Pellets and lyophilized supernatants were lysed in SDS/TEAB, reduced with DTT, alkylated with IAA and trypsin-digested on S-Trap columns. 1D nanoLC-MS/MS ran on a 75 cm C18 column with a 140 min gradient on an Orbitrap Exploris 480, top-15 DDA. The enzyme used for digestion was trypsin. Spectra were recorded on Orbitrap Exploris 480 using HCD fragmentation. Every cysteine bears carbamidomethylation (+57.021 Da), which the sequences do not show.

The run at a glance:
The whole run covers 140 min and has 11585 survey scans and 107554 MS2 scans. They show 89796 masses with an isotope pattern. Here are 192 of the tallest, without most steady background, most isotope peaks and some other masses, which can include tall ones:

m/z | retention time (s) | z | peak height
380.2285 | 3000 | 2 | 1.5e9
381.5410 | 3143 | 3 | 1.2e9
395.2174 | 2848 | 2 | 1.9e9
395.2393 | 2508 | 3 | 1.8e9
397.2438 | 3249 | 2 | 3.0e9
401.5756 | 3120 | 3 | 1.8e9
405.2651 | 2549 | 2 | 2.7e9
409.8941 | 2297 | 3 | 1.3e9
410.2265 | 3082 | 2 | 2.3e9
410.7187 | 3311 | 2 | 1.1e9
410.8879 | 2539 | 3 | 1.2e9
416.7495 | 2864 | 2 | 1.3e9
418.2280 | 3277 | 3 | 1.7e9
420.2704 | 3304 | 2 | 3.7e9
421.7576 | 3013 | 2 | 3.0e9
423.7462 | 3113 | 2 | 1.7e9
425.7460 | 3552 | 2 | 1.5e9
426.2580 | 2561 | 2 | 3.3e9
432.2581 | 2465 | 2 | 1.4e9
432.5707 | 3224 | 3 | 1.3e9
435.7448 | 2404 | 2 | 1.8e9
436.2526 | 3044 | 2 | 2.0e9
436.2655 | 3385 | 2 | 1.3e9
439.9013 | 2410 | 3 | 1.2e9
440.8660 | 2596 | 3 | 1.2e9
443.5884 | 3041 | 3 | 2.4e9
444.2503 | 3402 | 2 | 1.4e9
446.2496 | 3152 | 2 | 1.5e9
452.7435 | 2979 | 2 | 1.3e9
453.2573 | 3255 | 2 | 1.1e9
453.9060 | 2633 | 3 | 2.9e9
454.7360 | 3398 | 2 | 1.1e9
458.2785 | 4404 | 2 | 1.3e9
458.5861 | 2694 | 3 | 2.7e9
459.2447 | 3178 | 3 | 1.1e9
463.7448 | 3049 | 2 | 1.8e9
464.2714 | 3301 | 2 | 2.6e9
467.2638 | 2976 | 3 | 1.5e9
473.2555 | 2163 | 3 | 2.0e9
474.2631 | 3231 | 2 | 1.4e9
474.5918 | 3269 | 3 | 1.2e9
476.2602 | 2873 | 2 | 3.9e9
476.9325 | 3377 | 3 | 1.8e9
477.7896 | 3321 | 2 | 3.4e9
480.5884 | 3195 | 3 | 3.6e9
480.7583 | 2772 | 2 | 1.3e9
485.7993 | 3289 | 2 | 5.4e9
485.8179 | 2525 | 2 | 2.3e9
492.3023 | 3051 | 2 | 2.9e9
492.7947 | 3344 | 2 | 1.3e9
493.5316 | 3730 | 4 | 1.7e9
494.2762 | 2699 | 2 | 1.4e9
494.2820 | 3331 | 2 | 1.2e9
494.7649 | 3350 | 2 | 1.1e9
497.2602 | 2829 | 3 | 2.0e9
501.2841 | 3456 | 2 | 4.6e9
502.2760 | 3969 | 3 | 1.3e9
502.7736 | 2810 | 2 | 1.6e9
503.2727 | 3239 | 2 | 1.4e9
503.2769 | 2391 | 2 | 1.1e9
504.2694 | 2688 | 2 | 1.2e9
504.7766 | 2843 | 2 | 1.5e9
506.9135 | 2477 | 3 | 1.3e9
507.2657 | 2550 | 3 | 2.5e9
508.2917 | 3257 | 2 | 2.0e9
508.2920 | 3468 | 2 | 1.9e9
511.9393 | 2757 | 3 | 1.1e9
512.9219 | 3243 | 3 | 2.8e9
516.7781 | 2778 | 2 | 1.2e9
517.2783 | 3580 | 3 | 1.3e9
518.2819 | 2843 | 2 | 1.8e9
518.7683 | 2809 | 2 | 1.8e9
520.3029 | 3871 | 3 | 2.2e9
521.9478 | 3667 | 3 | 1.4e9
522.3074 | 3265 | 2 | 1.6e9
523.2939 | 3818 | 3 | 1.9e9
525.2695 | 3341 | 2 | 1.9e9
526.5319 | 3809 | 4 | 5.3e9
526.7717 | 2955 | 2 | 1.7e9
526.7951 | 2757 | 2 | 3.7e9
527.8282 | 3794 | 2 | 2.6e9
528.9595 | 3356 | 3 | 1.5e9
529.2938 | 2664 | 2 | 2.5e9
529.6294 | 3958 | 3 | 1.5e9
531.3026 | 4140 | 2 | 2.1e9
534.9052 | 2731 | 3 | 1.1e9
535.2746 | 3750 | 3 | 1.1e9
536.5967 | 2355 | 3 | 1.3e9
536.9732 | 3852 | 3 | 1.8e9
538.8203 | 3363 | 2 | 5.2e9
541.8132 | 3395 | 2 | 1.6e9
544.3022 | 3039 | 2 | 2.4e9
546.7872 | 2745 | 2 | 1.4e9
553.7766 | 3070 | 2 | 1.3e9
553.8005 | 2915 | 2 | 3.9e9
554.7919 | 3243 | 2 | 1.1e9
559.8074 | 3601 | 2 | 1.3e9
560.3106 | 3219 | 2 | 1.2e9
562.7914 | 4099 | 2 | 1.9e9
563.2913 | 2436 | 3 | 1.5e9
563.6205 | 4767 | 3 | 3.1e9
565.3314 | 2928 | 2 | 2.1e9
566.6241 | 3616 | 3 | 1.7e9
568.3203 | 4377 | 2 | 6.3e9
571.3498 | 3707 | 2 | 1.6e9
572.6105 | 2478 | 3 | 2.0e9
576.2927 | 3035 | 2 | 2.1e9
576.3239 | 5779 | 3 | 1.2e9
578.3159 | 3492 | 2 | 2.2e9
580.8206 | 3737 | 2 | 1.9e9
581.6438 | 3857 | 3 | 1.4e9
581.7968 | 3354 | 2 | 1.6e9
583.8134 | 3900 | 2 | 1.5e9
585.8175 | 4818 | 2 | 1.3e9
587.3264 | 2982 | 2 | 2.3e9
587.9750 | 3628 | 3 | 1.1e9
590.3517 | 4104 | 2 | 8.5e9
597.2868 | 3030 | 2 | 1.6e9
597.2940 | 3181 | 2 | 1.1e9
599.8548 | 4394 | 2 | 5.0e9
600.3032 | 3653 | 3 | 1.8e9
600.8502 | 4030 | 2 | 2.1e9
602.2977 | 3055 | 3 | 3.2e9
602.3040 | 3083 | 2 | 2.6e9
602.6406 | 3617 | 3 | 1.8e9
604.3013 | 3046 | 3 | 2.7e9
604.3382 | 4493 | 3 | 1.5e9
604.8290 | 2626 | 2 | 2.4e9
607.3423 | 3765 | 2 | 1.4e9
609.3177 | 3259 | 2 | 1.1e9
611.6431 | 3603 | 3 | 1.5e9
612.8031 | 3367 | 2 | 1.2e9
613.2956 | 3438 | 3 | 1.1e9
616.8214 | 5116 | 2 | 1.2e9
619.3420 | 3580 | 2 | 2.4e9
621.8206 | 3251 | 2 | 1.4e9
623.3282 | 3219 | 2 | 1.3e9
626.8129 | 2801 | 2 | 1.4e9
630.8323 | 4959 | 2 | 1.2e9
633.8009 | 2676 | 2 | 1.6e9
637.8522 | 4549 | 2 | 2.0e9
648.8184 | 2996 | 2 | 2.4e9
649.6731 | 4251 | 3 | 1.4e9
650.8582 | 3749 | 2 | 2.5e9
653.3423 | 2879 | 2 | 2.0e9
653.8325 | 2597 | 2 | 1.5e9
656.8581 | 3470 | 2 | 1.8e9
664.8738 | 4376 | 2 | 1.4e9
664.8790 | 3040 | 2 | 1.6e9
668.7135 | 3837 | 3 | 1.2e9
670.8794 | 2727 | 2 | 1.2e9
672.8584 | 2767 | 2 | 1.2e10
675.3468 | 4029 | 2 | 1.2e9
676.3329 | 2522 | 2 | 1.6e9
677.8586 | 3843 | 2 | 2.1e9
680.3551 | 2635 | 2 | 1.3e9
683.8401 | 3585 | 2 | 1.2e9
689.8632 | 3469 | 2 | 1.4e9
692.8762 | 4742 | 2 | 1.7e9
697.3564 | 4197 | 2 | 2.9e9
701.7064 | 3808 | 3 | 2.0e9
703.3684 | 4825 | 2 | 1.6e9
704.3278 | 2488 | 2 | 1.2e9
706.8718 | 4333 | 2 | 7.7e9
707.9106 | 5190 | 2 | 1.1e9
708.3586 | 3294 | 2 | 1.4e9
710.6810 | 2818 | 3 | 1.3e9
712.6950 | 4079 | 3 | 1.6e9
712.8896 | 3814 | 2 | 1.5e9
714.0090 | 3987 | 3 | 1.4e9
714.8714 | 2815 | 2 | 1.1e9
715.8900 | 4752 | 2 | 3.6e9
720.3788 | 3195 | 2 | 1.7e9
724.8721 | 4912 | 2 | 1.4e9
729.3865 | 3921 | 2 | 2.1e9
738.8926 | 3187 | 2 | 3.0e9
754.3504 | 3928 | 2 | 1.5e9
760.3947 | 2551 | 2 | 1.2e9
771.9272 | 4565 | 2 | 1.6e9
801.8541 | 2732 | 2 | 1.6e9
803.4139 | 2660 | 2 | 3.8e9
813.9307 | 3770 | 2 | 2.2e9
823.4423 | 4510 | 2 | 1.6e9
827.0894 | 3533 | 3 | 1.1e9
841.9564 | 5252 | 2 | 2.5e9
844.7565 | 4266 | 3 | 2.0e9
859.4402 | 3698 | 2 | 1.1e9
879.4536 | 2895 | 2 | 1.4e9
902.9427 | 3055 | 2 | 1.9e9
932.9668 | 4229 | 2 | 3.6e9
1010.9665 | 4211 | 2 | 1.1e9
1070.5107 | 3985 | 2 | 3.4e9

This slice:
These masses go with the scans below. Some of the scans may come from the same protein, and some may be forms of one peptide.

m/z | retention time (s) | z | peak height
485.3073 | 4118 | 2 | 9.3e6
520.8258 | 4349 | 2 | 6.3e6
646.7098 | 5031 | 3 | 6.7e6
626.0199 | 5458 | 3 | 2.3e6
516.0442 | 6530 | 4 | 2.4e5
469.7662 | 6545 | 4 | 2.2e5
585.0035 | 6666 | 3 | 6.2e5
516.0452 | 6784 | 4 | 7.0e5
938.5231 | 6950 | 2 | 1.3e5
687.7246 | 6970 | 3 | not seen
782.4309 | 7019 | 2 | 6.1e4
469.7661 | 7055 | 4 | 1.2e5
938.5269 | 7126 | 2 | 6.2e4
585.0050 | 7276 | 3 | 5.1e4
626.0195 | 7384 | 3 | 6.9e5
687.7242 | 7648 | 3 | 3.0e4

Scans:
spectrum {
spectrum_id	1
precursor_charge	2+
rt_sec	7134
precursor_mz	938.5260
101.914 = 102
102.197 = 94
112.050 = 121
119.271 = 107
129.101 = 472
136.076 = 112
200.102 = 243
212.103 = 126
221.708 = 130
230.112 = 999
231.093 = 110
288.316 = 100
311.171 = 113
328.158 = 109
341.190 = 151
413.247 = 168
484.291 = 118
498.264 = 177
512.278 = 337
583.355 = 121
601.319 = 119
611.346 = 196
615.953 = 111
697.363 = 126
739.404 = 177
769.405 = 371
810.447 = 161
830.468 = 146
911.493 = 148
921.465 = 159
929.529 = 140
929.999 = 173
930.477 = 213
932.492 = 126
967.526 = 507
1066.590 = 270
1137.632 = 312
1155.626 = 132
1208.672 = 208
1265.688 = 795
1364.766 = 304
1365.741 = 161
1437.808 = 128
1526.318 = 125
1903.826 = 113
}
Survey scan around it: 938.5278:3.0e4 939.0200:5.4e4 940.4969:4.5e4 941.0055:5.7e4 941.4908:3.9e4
Proposed peptides:
- GAAIGAAVGAAVGTGAGVAIGHK (good, 90%)
Protein: OmpA family protein (DW712_00665, A0A414LKV0, Bacteroides intestinalis)
Interpreted peaks: 129.101 y1-H2O, 200.102 b3, 212.103 int TGA-H2O, 230.112 int TGA, 341.190 y3, 512.278 b7, 583.355 a8, 611.346 b8, 739.404 b10, 810.447 b11, 830.468 y20-NH3++, 929.529 p-H2O++, 929.999 p-NH3++, 967.526 y11, 1066.590 y12, 1137.632 y13, 1208.672 y14, 1265.688 y15, 1364.766 y16

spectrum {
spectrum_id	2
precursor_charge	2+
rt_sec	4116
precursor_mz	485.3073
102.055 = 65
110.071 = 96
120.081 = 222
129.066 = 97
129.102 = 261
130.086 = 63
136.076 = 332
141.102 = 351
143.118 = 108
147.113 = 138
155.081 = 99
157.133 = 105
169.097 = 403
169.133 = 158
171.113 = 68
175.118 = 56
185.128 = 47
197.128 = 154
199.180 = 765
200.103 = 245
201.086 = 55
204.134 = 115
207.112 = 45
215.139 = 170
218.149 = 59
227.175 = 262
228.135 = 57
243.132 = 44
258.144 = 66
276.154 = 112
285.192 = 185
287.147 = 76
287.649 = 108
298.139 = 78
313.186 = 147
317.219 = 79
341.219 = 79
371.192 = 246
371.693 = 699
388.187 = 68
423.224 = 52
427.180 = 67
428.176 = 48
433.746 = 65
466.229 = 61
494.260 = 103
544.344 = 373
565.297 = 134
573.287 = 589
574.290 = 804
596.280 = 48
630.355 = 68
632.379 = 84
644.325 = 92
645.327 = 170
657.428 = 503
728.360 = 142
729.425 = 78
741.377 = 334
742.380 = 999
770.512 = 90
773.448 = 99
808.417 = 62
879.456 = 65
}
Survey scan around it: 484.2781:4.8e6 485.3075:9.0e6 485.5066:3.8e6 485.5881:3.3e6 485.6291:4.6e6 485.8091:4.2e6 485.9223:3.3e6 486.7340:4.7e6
Proposed peptides:
- AGAIIGGLIGK (firm, 99%)
Protein: OmpA family protein (DW712_00665, A0A414LKV0, Bacteroides intestinalis)
Interpreted peaks: 129.066 b2, 129.102 y1-H2O, 130.086 y1-NH3, 147.113 y1, 200.103 b3, 204.134 y2, 285.192 a4, 313.186 b4, 317.219 y3, 544.344 y6, 657.428 y7, 770.512 y8

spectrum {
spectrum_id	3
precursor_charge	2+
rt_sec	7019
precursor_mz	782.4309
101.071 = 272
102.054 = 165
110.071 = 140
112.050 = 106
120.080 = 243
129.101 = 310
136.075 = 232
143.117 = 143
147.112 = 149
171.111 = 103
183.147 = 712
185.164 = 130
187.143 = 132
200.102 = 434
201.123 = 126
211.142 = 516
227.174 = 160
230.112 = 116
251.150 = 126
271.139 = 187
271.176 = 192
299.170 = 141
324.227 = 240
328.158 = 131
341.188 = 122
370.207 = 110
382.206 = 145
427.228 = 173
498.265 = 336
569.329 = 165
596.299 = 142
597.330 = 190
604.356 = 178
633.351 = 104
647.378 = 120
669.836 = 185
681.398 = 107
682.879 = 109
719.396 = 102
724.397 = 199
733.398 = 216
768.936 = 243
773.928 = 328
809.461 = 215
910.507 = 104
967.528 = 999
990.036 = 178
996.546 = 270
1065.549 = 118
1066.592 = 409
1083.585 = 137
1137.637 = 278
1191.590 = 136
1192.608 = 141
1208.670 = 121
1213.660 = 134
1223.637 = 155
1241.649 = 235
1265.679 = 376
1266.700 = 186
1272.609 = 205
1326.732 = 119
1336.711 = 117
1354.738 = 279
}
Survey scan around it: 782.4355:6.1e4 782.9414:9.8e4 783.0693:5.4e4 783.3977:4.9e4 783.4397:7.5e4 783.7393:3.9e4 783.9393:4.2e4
Relative to scan 1, the neutral mass is about 312.19 Da lighter. Shared peaks include scan 1's b3, y3, y11, y12, y13, y14 and y15. Moved by the same mass: that scan's b11 to 498.265 (b7 here).
Proposed peptides:
- GAAVGAAVGTGAGVAIGHK (firm, 99%)
Protein: OmpA family protein (DW712_00665, A0A414LKV0, Bacteroides intestinalis)
Interpreted peaks: 101.071 a2, 110.071 immonium H, 129.101 y1-H2O, 147.112 y1, 200.102 b3, 230.112 int TGA, 271.176 a4, 299.170 b4, 341.188 y3, 427.228 b6, 498.265 b7, 569.329 y13++, 597.330 b8, 633.351 y15++, 681.398 y7, 682.879 y16++, 773.928 p-NH3++, 809.461 y9, 910.507 y10, 967.528 y11, 1066.592 y12, 1137.637 y13, 1208.670 y14, 1265.679 y15

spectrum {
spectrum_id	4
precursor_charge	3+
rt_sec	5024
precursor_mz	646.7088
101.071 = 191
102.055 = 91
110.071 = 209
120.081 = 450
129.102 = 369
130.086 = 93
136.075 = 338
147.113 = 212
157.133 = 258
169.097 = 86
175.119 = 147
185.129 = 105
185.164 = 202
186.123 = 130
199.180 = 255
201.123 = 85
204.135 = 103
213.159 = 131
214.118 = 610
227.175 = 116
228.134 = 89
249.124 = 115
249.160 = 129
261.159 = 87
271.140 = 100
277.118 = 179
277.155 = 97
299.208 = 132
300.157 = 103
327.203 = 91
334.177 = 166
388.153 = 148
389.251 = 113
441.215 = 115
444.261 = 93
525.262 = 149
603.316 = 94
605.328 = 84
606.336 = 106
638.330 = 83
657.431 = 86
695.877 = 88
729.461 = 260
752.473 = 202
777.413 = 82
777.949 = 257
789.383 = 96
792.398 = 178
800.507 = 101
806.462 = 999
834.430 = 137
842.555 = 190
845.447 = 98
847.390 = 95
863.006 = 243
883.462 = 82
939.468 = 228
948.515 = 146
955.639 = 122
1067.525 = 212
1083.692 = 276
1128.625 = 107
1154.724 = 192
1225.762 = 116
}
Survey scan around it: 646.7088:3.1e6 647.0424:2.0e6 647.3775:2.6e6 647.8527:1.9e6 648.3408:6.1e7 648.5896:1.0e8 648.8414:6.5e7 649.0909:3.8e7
Proposed peptides:
- GGVIGGGSGAAAGAIIGGLIGKGK (firm, 99%)
Protein: OmpA family protein (DW712_00665, A0A414LKV0, Bacteroides intestinalis)
Interpreted peaks: 129.102 y1-H2O, 130.086 y1-NH3, 147.113 y1, 186.123 a3, 204.135 y2, 214.118 b3, 228.134 int IGG, 271.140 int GAAA, 299.208 a4, 327.203 b4, 389.251 y4, 729.461 y8, 777.949 y19++, 806.462 y20++, 863.006 y21++, 1083.692 y12, 1154.724 y13, 1225.762 y14

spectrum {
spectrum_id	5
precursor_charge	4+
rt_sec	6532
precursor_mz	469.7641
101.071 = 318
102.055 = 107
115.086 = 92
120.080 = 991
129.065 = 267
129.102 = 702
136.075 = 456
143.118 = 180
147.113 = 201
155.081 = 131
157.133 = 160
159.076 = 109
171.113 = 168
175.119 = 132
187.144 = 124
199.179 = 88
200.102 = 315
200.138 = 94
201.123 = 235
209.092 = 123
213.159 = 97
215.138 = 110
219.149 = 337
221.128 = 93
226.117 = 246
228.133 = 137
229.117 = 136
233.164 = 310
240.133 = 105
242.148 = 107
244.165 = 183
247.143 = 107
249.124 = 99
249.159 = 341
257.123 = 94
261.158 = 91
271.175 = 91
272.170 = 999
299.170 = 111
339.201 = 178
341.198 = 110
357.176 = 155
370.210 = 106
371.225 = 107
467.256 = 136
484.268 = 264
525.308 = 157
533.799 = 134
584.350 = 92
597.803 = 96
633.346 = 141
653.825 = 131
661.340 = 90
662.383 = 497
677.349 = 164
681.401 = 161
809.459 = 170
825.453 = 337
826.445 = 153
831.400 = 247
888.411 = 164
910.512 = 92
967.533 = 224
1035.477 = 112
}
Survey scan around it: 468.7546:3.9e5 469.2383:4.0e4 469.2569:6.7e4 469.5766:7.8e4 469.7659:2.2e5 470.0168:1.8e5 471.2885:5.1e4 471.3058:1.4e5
Same neutral mass as scan 1, in a different charge state, but 10 min earlier. The peaks in common include scan 1's b3, y3 and y11.
Proposed peptides:
- GAAIGAAVGAAVGTGAGVAIGHK (firm, 99%)
Protein: OmpA family protein (DW712_00665, A0A414LKV0, Bacteroides intestinalis)
Interpreted peaks: 101.071 a2, 129.065 b2, 129.102 y1-H2O, 147.113 y1, 200.102 b3, 228.133 int AVG, 242.148 int AIG, 299.170 int GAAV, 341.198 y3, 370.210 b5, 484.268 y11++, 525.308 y5, 533.799 y12++, 633.346 y15++, 681.401 y7, 809.459 y9, 910.512 y10, 967.533 y11

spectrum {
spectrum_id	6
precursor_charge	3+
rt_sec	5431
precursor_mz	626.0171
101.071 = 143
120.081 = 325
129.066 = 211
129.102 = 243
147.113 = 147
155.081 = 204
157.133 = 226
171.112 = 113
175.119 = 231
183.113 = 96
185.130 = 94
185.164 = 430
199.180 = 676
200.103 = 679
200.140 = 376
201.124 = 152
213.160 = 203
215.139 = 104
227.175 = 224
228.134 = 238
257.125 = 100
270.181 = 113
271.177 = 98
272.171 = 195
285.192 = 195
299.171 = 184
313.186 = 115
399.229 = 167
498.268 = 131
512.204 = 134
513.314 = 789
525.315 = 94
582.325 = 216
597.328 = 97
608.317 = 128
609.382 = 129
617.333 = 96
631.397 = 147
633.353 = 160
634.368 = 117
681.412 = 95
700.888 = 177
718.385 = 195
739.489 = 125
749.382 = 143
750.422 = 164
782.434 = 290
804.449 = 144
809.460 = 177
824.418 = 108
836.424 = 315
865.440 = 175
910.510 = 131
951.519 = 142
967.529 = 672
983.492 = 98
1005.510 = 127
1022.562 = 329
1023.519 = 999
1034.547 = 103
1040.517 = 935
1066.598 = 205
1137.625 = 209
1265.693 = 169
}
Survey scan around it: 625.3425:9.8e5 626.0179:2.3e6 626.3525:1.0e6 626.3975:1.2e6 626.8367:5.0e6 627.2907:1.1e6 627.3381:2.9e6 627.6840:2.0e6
Same neutral mass as scan 5, in a different charge state, but 18 min earlier. The peaks in common include that scan's b3, y1, y5, y7, y9, y10, y11 and y15++.
Proposed peptides:
- GAAIGAAVGAAVGTGAGVAIGHK (firm, 99%)
Protein: OmpA family protein (DW712_00665, A0A414LKV0, Bacteroides intestinalis)
Interpreted peaks: 101.071 a2, 129.066 b2, 129.102 y1-H2O, 147.113 y1, 200.103 b3, 228.134 int AVG, 285.192 a4, 299.171 int GAAV, 313.186 b4, 525.315 y5, 633.353 y15++, 681.412 y7, 782.434 y19++, 809.460 y9, 910.510 y10, 967.529 y11, 1066.598 y12, 1137.625 y13, 1265.693 y15
Likely also present: VLGFSDFQIAR, 2+, precursor 626.84. Ions: 175.119 y1, 213.160 b2, 270.181 b3, 634.368 y5, 836.424 y7, 983.492 y8, 1040.517 y9

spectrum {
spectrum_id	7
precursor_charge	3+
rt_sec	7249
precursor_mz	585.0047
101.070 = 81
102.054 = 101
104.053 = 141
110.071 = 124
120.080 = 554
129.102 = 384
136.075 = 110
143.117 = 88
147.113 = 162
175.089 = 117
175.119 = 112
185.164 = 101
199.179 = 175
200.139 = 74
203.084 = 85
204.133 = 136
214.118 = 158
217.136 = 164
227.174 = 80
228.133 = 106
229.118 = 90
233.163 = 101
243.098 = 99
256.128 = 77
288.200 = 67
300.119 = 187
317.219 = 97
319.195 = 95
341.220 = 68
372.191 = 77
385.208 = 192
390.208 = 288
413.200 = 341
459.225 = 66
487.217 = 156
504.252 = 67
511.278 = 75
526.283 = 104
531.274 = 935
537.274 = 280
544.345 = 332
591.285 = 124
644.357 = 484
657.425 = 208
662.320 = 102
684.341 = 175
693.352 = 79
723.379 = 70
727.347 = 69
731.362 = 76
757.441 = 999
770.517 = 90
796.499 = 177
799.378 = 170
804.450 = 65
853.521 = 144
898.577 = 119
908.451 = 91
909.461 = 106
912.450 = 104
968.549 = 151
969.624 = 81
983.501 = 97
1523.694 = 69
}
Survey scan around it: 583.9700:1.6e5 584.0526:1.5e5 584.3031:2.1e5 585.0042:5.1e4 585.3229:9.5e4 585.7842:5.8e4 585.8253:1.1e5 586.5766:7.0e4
Compared with scan 4, the neutral mass is about 185.11 Da lighter. The peaks in common include scan 4's b3, y1 and y2. Moved by the same mass: that scan's y8 to 544.345 (y6 here), y12 to 898.577 (y10 here), y13 to 969.624 (y11 here).
Proposed peptides:
- GGVIGGGSGAAAGAIIGGLIGK (good, 90%)
Protein: OmpA family protein (DW712_00665, A0A414LKV0, Bacteroides intestinalis)
Interpreted peaks: 129.102 y1-H2O, 147.113 y1, 204.133 y2, 214.118 b3, 317.219 y3, 544.345 y6, 657.425 y7, 770.517 y8, 898.577 y10, 912.450 b13, 969.624 y11, 983.501 b14

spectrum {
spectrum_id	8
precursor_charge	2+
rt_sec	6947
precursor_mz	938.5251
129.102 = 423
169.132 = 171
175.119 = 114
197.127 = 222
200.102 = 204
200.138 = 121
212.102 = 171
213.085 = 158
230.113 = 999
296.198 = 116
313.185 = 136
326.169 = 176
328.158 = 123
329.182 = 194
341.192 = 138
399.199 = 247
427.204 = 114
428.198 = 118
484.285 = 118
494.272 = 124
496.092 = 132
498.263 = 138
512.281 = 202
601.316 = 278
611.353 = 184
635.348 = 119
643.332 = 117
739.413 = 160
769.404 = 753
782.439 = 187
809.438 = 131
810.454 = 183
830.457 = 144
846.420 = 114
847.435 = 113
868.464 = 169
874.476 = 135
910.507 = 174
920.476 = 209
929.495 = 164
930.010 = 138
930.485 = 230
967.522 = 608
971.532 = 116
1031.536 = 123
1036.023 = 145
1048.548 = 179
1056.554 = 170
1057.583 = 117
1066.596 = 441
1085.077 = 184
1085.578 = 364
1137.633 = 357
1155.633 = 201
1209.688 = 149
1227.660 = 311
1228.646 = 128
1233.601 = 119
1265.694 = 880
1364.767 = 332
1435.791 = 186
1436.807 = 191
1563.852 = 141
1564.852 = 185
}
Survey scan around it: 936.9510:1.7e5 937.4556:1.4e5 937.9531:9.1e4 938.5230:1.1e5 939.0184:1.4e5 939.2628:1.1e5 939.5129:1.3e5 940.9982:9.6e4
The same precursor as scan 1, but 3 min earlier. The peaks in common include that scan's b10, b11, y3, y11, y12, y13, y15 and y16.
Proposed peptides:
- GAAIGAAVGAAVGTGAGVAIGHK (good, 90%)
Protein: OmpA family protein (DW712_00665, A0A414LKV0, Bacteroides intestinalis)
Interpreted peaks: 129.102 y1-H2O, 200.102 b3, 212.102 int TGA-H2O, 230.113 int TGA, 313.185 b4, 329.182 int AVGT, 341.192 y3, 484.285 a7, 494.272 b7-H2O, 512.281 b7, 611.353 b8, 739.413 b10, 782.439 y19++, 810.454 b11, 830.457 y20-NH3++, 910.507 y10, 930.010 p-NH3++, 967.522 y11, 1066.596 y12, 1137.633 y13, 1265.694 y15, 1364.767 y16, 1435.791 y17, 1563.852 y19, 1564.852 y19 M+1

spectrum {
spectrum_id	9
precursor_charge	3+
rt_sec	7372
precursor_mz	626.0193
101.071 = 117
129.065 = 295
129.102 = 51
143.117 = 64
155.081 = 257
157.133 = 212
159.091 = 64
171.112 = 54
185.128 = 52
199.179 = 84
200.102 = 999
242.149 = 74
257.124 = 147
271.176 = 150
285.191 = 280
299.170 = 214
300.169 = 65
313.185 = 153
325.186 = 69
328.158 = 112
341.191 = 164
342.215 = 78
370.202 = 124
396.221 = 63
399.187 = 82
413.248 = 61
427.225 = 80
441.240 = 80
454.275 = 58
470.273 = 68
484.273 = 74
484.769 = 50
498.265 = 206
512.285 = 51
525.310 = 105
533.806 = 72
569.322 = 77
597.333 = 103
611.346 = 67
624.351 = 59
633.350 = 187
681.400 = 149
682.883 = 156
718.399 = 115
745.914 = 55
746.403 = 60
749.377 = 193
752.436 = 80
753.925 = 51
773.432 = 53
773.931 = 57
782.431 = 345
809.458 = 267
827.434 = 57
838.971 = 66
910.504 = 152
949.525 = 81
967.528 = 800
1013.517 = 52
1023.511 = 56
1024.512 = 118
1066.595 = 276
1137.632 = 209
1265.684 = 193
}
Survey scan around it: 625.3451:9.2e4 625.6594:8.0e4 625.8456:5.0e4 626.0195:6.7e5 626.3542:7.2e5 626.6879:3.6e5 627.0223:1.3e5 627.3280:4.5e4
Same neutral mass as scan 8, at another charge, but 7 min later. Shared peaks include that scan's b8, y3, y10, y11, y12, y13, y15 and y19++.
Proposed peptides:
- GAAIGAAVGAAVGTGAGVAIGHK (firm, 99%)
Protein: OmpA family protein (DW712_00665, A0A414LKV0, Bacteroides intestinalis)
Interpreted peaks: 101.071 a2, 129.065 b2, 129.102 y1-H2O, 143.117 int IG-CO, 157.133 int AI-CO, 171.112 int IG, 185.128 int AI, 200.102 b3, 242.149 int AIG, 285.191 a4, 299.170 int GAAV, 313.185 b4, 341.191 y3, 370.202 b5, 413.248 a6, 441.240 b6, 454.275 y4, 484.273 y11++, 512.285 b7, 525.310 y5, 533.806 y12++, 569.322 y13++, 611.346 b8, 624.351 y15-H2O++, 633.350 y15++, 681.400 y7, 682.883 y16++, 718.399 y17++, 752.436 y8, 753.925 y18++, 773.432 y19-H2O++, 773.931 y19-H2O++ M+1, 782.431 y19++, 809.458 y9, 838.971 y20++, 910.504 y10, 949.525 y11-H2O, 967.528 y11, 1066.595 y12, 1137.632 y13, 1265.684 y15

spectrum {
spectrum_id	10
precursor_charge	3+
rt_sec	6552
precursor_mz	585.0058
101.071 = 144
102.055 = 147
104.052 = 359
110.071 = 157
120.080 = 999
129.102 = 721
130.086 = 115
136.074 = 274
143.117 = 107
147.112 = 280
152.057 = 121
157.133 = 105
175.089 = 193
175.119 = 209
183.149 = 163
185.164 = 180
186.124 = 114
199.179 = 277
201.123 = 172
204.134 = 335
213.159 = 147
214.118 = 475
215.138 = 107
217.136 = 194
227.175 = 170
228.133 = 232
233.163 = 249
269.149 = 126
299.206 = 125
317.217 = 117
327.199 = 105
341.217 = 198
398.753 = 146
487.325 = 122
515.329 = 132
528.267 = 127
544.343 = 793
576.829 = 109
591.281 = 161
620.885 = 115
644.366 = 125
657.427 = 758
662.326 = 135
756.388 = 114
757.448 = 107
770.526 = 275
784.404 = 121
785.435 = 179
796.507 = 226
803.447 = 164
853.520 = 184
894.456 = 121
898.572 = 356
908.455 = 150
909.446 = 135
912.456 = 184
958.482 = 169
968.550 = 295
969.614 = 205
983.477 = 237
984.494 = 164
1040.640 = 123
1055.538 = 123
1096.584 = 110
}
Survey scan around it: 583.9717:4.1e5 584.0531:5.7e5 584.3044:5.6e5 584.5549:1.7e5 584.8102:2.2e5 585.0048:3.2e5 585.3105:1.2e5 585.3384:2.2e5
The same precursor as scan 7, but 12 min earlier. Recurring here: scan 7's y1, y2, y3, y6, y7, y8, y10 and y11.
Proposed peptides:
- GGVIGGGSGAAAGAIIGGLIGK (firm, 99%)
Protein: OmpA family protein (DW712_00665, A0A414LKV0, Bacteroides intestinalis)
Interpreted peaks: 129.102 y1-H2O, 130.086 y1-NH3, 147.112 y1, 186.124 a3, 204.134 y2, 214.118 b3, 228.133 int IGG, 299.206 y3-H2O, 317.217 y3, 327.199 b4, 341.217 int IIGG, 487.325 y5, 544.343 y6, 657.427 y7, 770.526 y8, 784.404 b11, 894.456 b13-H2O, 898.572 y10, 912.456 b13, 969.614 y11, 983.477 b14, 1040.640 y12, 1096.584 b15

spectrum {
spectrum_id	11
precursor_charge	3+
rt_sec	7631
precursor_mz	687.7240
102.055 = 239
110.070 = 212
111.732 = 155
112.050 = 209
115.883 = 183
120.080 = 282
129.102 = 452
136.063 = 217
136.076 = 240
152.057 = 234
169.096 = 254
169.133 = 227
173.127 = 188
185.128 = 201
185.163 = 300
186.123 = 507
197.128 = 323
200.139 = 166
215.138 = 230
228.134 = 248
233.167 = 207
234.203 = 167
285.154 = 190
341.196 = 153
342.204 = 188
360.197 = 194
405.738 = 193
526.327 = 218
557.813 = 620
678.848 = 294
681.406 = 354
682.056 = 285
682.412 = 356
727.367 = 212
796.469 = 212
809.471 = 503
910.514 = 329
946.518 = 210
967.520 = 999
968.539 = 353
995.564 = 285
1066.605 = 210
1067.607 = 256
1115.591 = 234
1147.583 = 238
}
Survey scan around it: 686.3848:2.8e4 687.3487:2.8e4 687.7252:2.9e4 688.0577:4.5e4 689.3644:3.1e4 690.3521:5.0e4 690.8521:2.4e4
Relative to scan 1, this peptide measures about 185.11 Da heavier. The peaks in common include that scan's y3, y11 and y12. Moved by the same mass: that scan's b8 to 796.469 (b10 here), b11 to 995.564 (b13 here).
Proposed peptides:
- GKGAAIGAAVGAAVGTGAGVAIGHK (good, 90%)
Protein: OmpA family protein (DW712_00665, A0A414LKV0, Bacteroides intestinalis)
Interpreted peaks: 110.070 immonium H, 129.102 y1-H2O, 169.096 b2-NH3, 186.123 b2, 228.134 int AVG, 341.196 y3, 681.406 y7, 682.056 p-NH3+++, 796.469 b10, 809.471 y9, 910.514 y10, 967.520 y11, 995.564 b13, 1066.605 y12, 1067.607 y12 M+1

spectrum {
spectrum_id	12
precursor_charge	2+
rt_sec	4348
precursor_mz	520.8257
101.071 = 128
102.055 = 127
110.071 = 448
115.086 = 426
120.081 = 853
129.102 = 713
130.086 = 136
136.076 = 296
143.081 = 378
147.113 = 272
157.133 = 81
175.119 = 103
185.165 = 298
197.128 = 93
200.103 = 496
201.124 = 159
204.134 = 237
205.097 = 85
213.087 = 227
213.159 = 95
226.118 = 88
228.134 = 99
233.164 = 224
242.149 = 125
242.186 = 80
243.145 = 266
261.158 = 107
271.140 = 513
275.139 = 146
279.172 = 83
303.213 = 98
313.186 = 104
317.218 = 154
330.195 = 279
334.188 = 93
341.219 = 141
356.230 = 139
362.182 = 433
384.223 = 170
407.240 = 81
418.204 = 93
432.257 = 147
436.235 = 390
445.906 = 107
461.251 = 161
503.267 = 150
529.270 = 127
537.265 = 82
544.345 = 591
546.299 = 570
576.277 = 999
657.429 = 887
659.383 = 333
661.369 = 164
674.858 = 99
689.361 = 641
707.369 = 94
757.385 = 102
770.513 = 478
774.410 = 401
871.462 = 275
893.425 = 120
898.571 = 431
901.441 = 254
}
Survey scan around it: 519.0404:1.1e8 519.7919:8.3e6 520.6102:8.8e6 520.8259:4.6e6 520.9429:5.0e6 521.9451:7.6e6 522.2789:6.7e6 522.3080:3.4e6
Against scan 2, this peptide measures about 71.04 Da heavier. Recurring here: scan 2's y1, y2, y3, y6, y7 and y8. Shifted by that mass: that scan's b2 to 200.103 (b3 here), b3 to 271.140 (b4 here), b4 to 384.223 (b5 here).
Proposed peptides:
- AAGAIIGGLIGK (firm, 99%)
Protein: OmpA family protein (DW712_00665, A0A414LKV0, Bacteroides intestinalis)
Interpreted peaks: 115.086 a2, 129.102 y1-H2O, 130.086 y1-NH3, 143.081 b2, 147.113 y1, 200.103 b3, 204.134 y2, 228.134 int IGG, 242.149 int GAI, 243.145 a4, 271.140 b4, 313.186 int AGAI, 317.218 y3, 341.219 int IIGG, 356.230 a5, 384.223 b5, 544.345 y6, 657.429 y7, 770.513 y8, 898.571 y10

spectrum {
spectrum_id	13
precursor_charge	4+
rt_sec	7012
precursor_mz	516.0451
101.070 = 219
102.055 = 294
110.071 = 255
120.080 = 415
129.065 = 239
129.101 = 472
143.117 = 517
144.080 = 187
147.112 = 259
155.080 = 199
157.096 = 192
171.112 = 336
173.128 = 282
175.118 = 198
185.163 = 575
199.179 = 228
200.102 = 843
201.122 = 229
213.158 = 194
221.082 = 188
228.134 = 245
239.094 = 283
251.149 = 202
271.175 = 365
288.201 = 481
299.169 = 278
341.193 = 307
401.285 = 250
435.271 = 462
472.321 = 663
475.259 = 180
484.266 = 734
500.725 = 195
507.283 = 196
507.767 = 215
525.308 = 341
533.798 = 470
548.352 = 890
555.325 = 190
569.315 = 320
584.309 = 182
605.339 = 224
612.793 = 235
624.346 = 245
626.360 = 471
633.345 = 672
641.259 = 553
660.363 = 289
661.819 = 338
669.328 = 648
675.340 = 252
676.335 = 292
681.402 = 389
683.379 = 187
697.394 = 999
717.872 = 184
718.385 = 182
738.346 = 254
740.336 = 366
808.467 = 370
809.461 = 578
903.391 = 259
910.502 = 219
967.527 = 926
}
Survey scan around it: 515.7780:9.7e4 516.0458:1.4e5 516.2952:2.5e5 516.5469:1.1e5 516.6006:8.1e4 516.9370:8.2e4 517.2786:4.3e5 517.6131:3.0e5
The same neutral mass as scan 11, at another charge, but 10 min earlier. Recurring here: that scan's y3, y7, y9, y10 and y11.
Proposed peptides:
- GKGAAIGAAVGAAVGTGAGVAIGHK (firm, 99%)
Protein: OmpA family protein (DW712_00665, A0A414LKV0, Bacteroides intestinalis)
Interpreted peaks: 110.071 immonium H, 129.101 y1-H2O, 147.112 y1, 200.102 int GAA, 228.134 int AVG, 299.169 int GAAV, 341.193 y3, 475.259 y11-H2O++, 484.266 y11++, 525.308 y5, 533.798 y12++, 555.325 b7, 569.315 y13++, 624.346 y15-H2O++, 626.360 b8, 633.345 y15++, 681.402 y7, 697.394 b9, 809.461 y9, 910.502 y10, 967.527 y11
Likely also present: HLALLPYVTDMM(ox)K, 3+, precursor 516.60. Ions: 251.149 b2, 435.271 b4, 548.352 b5, 641.259 y5, 808.467 b7, 903.391 y7

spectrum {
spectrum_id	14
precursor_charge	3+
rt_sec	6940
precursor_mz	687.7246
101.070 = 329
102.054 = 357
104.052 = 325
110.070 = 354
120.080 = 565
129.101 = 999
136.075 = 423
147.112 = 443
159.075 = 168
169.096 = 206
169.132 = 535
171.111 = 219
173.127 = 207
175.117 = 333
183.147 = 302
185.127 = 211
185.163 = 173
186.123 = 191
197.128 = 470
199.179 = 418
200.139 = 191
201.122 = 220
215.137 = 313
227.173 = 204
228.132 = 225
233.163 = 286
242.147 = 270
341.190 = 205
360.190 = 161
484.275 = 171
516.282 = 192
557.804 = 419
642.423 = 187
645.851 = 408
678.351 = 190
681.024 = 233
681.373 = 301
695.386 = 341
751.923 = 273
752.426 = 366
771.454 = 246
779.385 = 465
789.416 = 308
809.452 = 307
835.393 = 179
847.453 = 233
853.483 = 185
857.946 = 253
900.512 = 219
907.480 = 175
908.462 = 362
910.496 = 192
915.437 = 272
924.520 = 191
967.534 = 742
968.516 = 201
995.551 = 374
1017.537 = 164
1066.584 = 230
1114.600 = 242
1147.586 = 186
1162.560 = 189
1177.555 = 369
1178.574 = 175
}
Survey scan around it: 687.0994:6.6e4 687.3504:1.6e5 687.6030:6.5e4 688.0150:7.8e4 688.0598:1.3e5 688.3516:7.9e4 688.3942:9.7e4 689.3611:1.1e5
Same neutral mass as scan 13, in a different charge state. The peaks in common include that scan's y1, y3, y9, y10, y11 and y11++.
Proposed peptides:
- GKGAAIGAAVGAAVGTGAGVAIGHK (good, 90%)
Protein: OmpA family protein (DW712_00665, A0A414LKV0, Bacteroides intestinalis)
Interpreted peaks: 110.070 immonium H, 129.101 y1-H2O, 147.112 y1, 169.096 b2-NH3, 186.123 b2, 228.132 int AVG, 242.147 int AIG, 341.190 y3, 484.275 y11++, 752.426 y8, 809.452 y9, 853.483 b11, 907.480 b12-NH3, 910.496 y10, 924.520 b12, 967.534 y11, 995.551 b13, 1066.584 y12

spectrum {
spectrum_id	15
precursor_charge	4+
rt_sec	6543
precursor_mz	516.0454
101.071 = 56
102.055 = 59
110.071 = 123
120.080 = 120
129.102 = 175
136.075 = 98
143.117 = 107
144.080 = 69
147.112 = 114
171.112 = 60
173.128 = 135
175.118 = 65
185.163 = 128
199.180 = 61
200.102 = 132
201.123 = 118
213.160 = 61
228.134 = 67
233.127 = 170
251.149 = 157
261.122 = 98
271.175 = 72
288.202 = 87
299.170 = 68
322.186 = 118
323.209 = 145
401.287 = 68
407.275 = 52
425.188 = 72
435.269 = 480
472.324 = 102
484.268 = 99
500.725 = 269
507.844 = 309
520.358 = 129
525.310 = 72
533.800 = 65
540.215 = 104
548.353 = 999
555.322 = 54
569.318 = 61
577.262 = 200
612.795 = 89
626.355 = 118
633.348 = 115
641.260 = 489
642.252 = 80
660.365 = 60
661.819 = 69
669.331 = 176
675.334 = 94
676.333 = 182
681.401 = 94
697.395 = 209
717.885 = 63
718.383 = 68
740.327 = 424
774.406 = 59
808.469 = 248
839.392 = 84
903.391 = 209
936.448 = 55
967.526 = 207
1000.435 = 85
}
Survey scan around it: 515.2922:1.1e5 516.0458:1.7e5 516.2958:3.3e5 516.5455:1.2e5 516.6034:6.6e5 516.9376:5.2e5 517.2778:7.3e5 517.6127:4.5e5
The same neutral mass as scan 14, in a different charge state, but 7 min earlier. The peaks in common include that scan's y1, y11 and y11++.
Proposed peptides:
- GKGAAIGAAVGAAVGTGAGVAIGHK (good, 90%)
Protein: OmpA family protein (DW712_00665, A0A414LKV0, Bacteroides intestinalis)
Interpreted peaks: 110.071 immonium H, 129.102 y1-H2O, 147.112 y1, 484.268 y11++, 525.310 y5, 533.800 y12++, 555.322 b7, 569.318 y13++, 626.355 b8, 633.348 y15++, 681.401 y7, 697.395 b9, 967.526 y11
Likely also present: HLALLPYVTDMM(ox)K, 3+, precursor 516.60. Ions: 251.149 b2, 322.186 b3, 425.188 y3, 435.269 b4, 540.215 y4, 548.353 b5, 641.260 y5, 740.327 y6, 808.469 b7, 903.391 y7, 1000.435 y8

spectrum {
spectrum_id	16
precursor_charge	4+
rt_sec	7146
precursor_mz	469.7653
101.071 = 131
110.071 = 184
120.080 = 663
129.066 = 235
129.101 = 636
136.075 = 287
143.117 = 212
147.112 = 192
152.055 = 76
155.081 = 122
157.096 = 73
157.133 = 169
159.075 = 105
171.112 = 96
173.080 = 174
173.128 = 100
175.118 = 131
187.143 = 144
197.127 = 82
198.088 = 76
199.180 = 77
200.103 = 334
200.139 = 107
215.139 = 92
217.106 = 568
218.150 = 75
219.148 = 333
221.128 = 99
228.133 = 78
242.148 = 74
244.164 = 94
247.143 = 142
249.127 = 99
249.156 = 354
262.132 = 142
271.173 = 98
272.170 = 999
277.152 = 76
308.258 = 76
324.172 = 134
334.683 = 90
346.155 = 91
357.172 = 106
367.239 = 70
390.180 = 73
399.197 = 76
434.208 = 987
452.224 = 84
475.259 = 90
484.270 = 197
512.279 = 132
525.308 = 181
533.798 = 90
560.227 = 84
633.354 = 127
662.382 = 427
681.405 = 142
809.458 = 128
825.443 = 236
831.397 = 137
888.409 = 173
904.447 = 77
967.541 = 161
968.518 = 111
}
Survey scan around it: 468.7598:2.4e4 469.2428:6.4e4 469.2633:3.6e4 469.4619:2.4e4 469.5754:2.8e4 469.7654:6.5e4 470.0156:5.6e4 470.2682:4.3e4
The same neutral mass as scan 6, in a different charge state, but 29 min later. The peaks in common include scan 6's b2, b3, y1, y5, y7, y9, y11 and y15++.
Proposed peptides:
- GAAIGAAVGAAVGTGAGVAIGHK (good, 90%)
Protein: OmpA family protein (DW712_00665, A0A414LKV0, Bacteroides intestinalis)
Interpreted peaks: 101.071 a2, 110.071 immonium H, 129.066 b2, 129.101 y1-H2O, 147.112 y1, 200.103 b3, 228.133 int AVG, 242.148 int AIG, 324.172 y3-NH3, 475.259 y11-H2O++, 484.270 y11++, 512.279 b7, 525.308 y5, 533.798 y12++, 633.354 y15++, 681.405 y7, 809.458 y9, 967.541 y11

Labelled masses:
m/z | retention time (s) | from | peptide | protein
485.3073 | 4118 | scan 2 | AGAIIGGLIGK | OmpA family protein (A0A414LKV0)
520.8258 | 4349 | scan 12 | AAGAIIGGLIGK | OmpA family protein (A0A414LKV0)
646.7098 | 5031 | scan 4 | GGVIGGGSGAAAGAIIGGLIGKGK | OmpA family protein (A0A414LKV0)
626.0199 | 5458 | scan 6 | GAAIGAAVGAAVGTGAGVAIGHK | OmpA family protein (A0A414LKV0)
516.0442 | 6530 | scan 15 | GKGAAIGAAVGAAVGTGAGVAIGHK | OmpA family protein (A0A414LKV0)
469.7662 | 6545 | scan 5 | GAAIGAAVGAAVGTGAGVAIGHK | OmpA family protein (A0A414LKV0)
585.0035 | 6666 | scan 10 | GGVIGGGSGAAAGAIIGGLIGK | OmpA family protein (A0A414LKV0)
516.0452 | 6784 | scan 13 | GKGAAIGAAVGAAVGTGAGVAIGHK | OmpA family protein (A0A414LKV0)
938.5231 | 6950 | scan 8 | GAAIGAAVGAAVGTGAGVAIGHK | OmpA family protein (A0A414LKV0)
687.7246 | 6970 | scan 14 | GKGAAIGAAVGAAVGTGAGVAIGHK | OmpA family protein (A0A414LKV0)
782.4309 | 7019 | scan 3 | GAAVGAAVGTGAGVAIGHK | OmpA family protein (A0A414LKV0)
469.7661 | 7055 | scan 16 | GAAIGAAVGAAVGTGAGVAIGHK | OmpA family protein (A0A414LKV0)
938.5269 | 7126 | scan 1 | GAAIGAAVGAAVGTGAGVAIGHK | OmpA family protein (A0A414LKV0)
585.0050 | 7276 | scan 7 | GGVIGGGSGAAAGAIIGGLIGK | OmpA family protein (A0A414LKV0)
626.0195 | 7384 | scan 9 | GAAIGAAVGAAVGTGAGVAIGHK | OmpA family protein (A0A414LKV0)
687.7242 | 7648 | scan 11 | GKGAAIGAAVGAAVGTGAGVAIGHK | OmpA family protein (A0A414LKV0)

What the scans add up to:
- Scans 1, 2, 3, 4, 5, 6, 7, 8, 9, 10, 11, 12, 13, 14, 15 and 16: 7 peptides of OmpA family protein (DW712_00665, A0A414LKV0, Bacteroides intestinalis). These scans cover residues 29-75 of its 224 residues.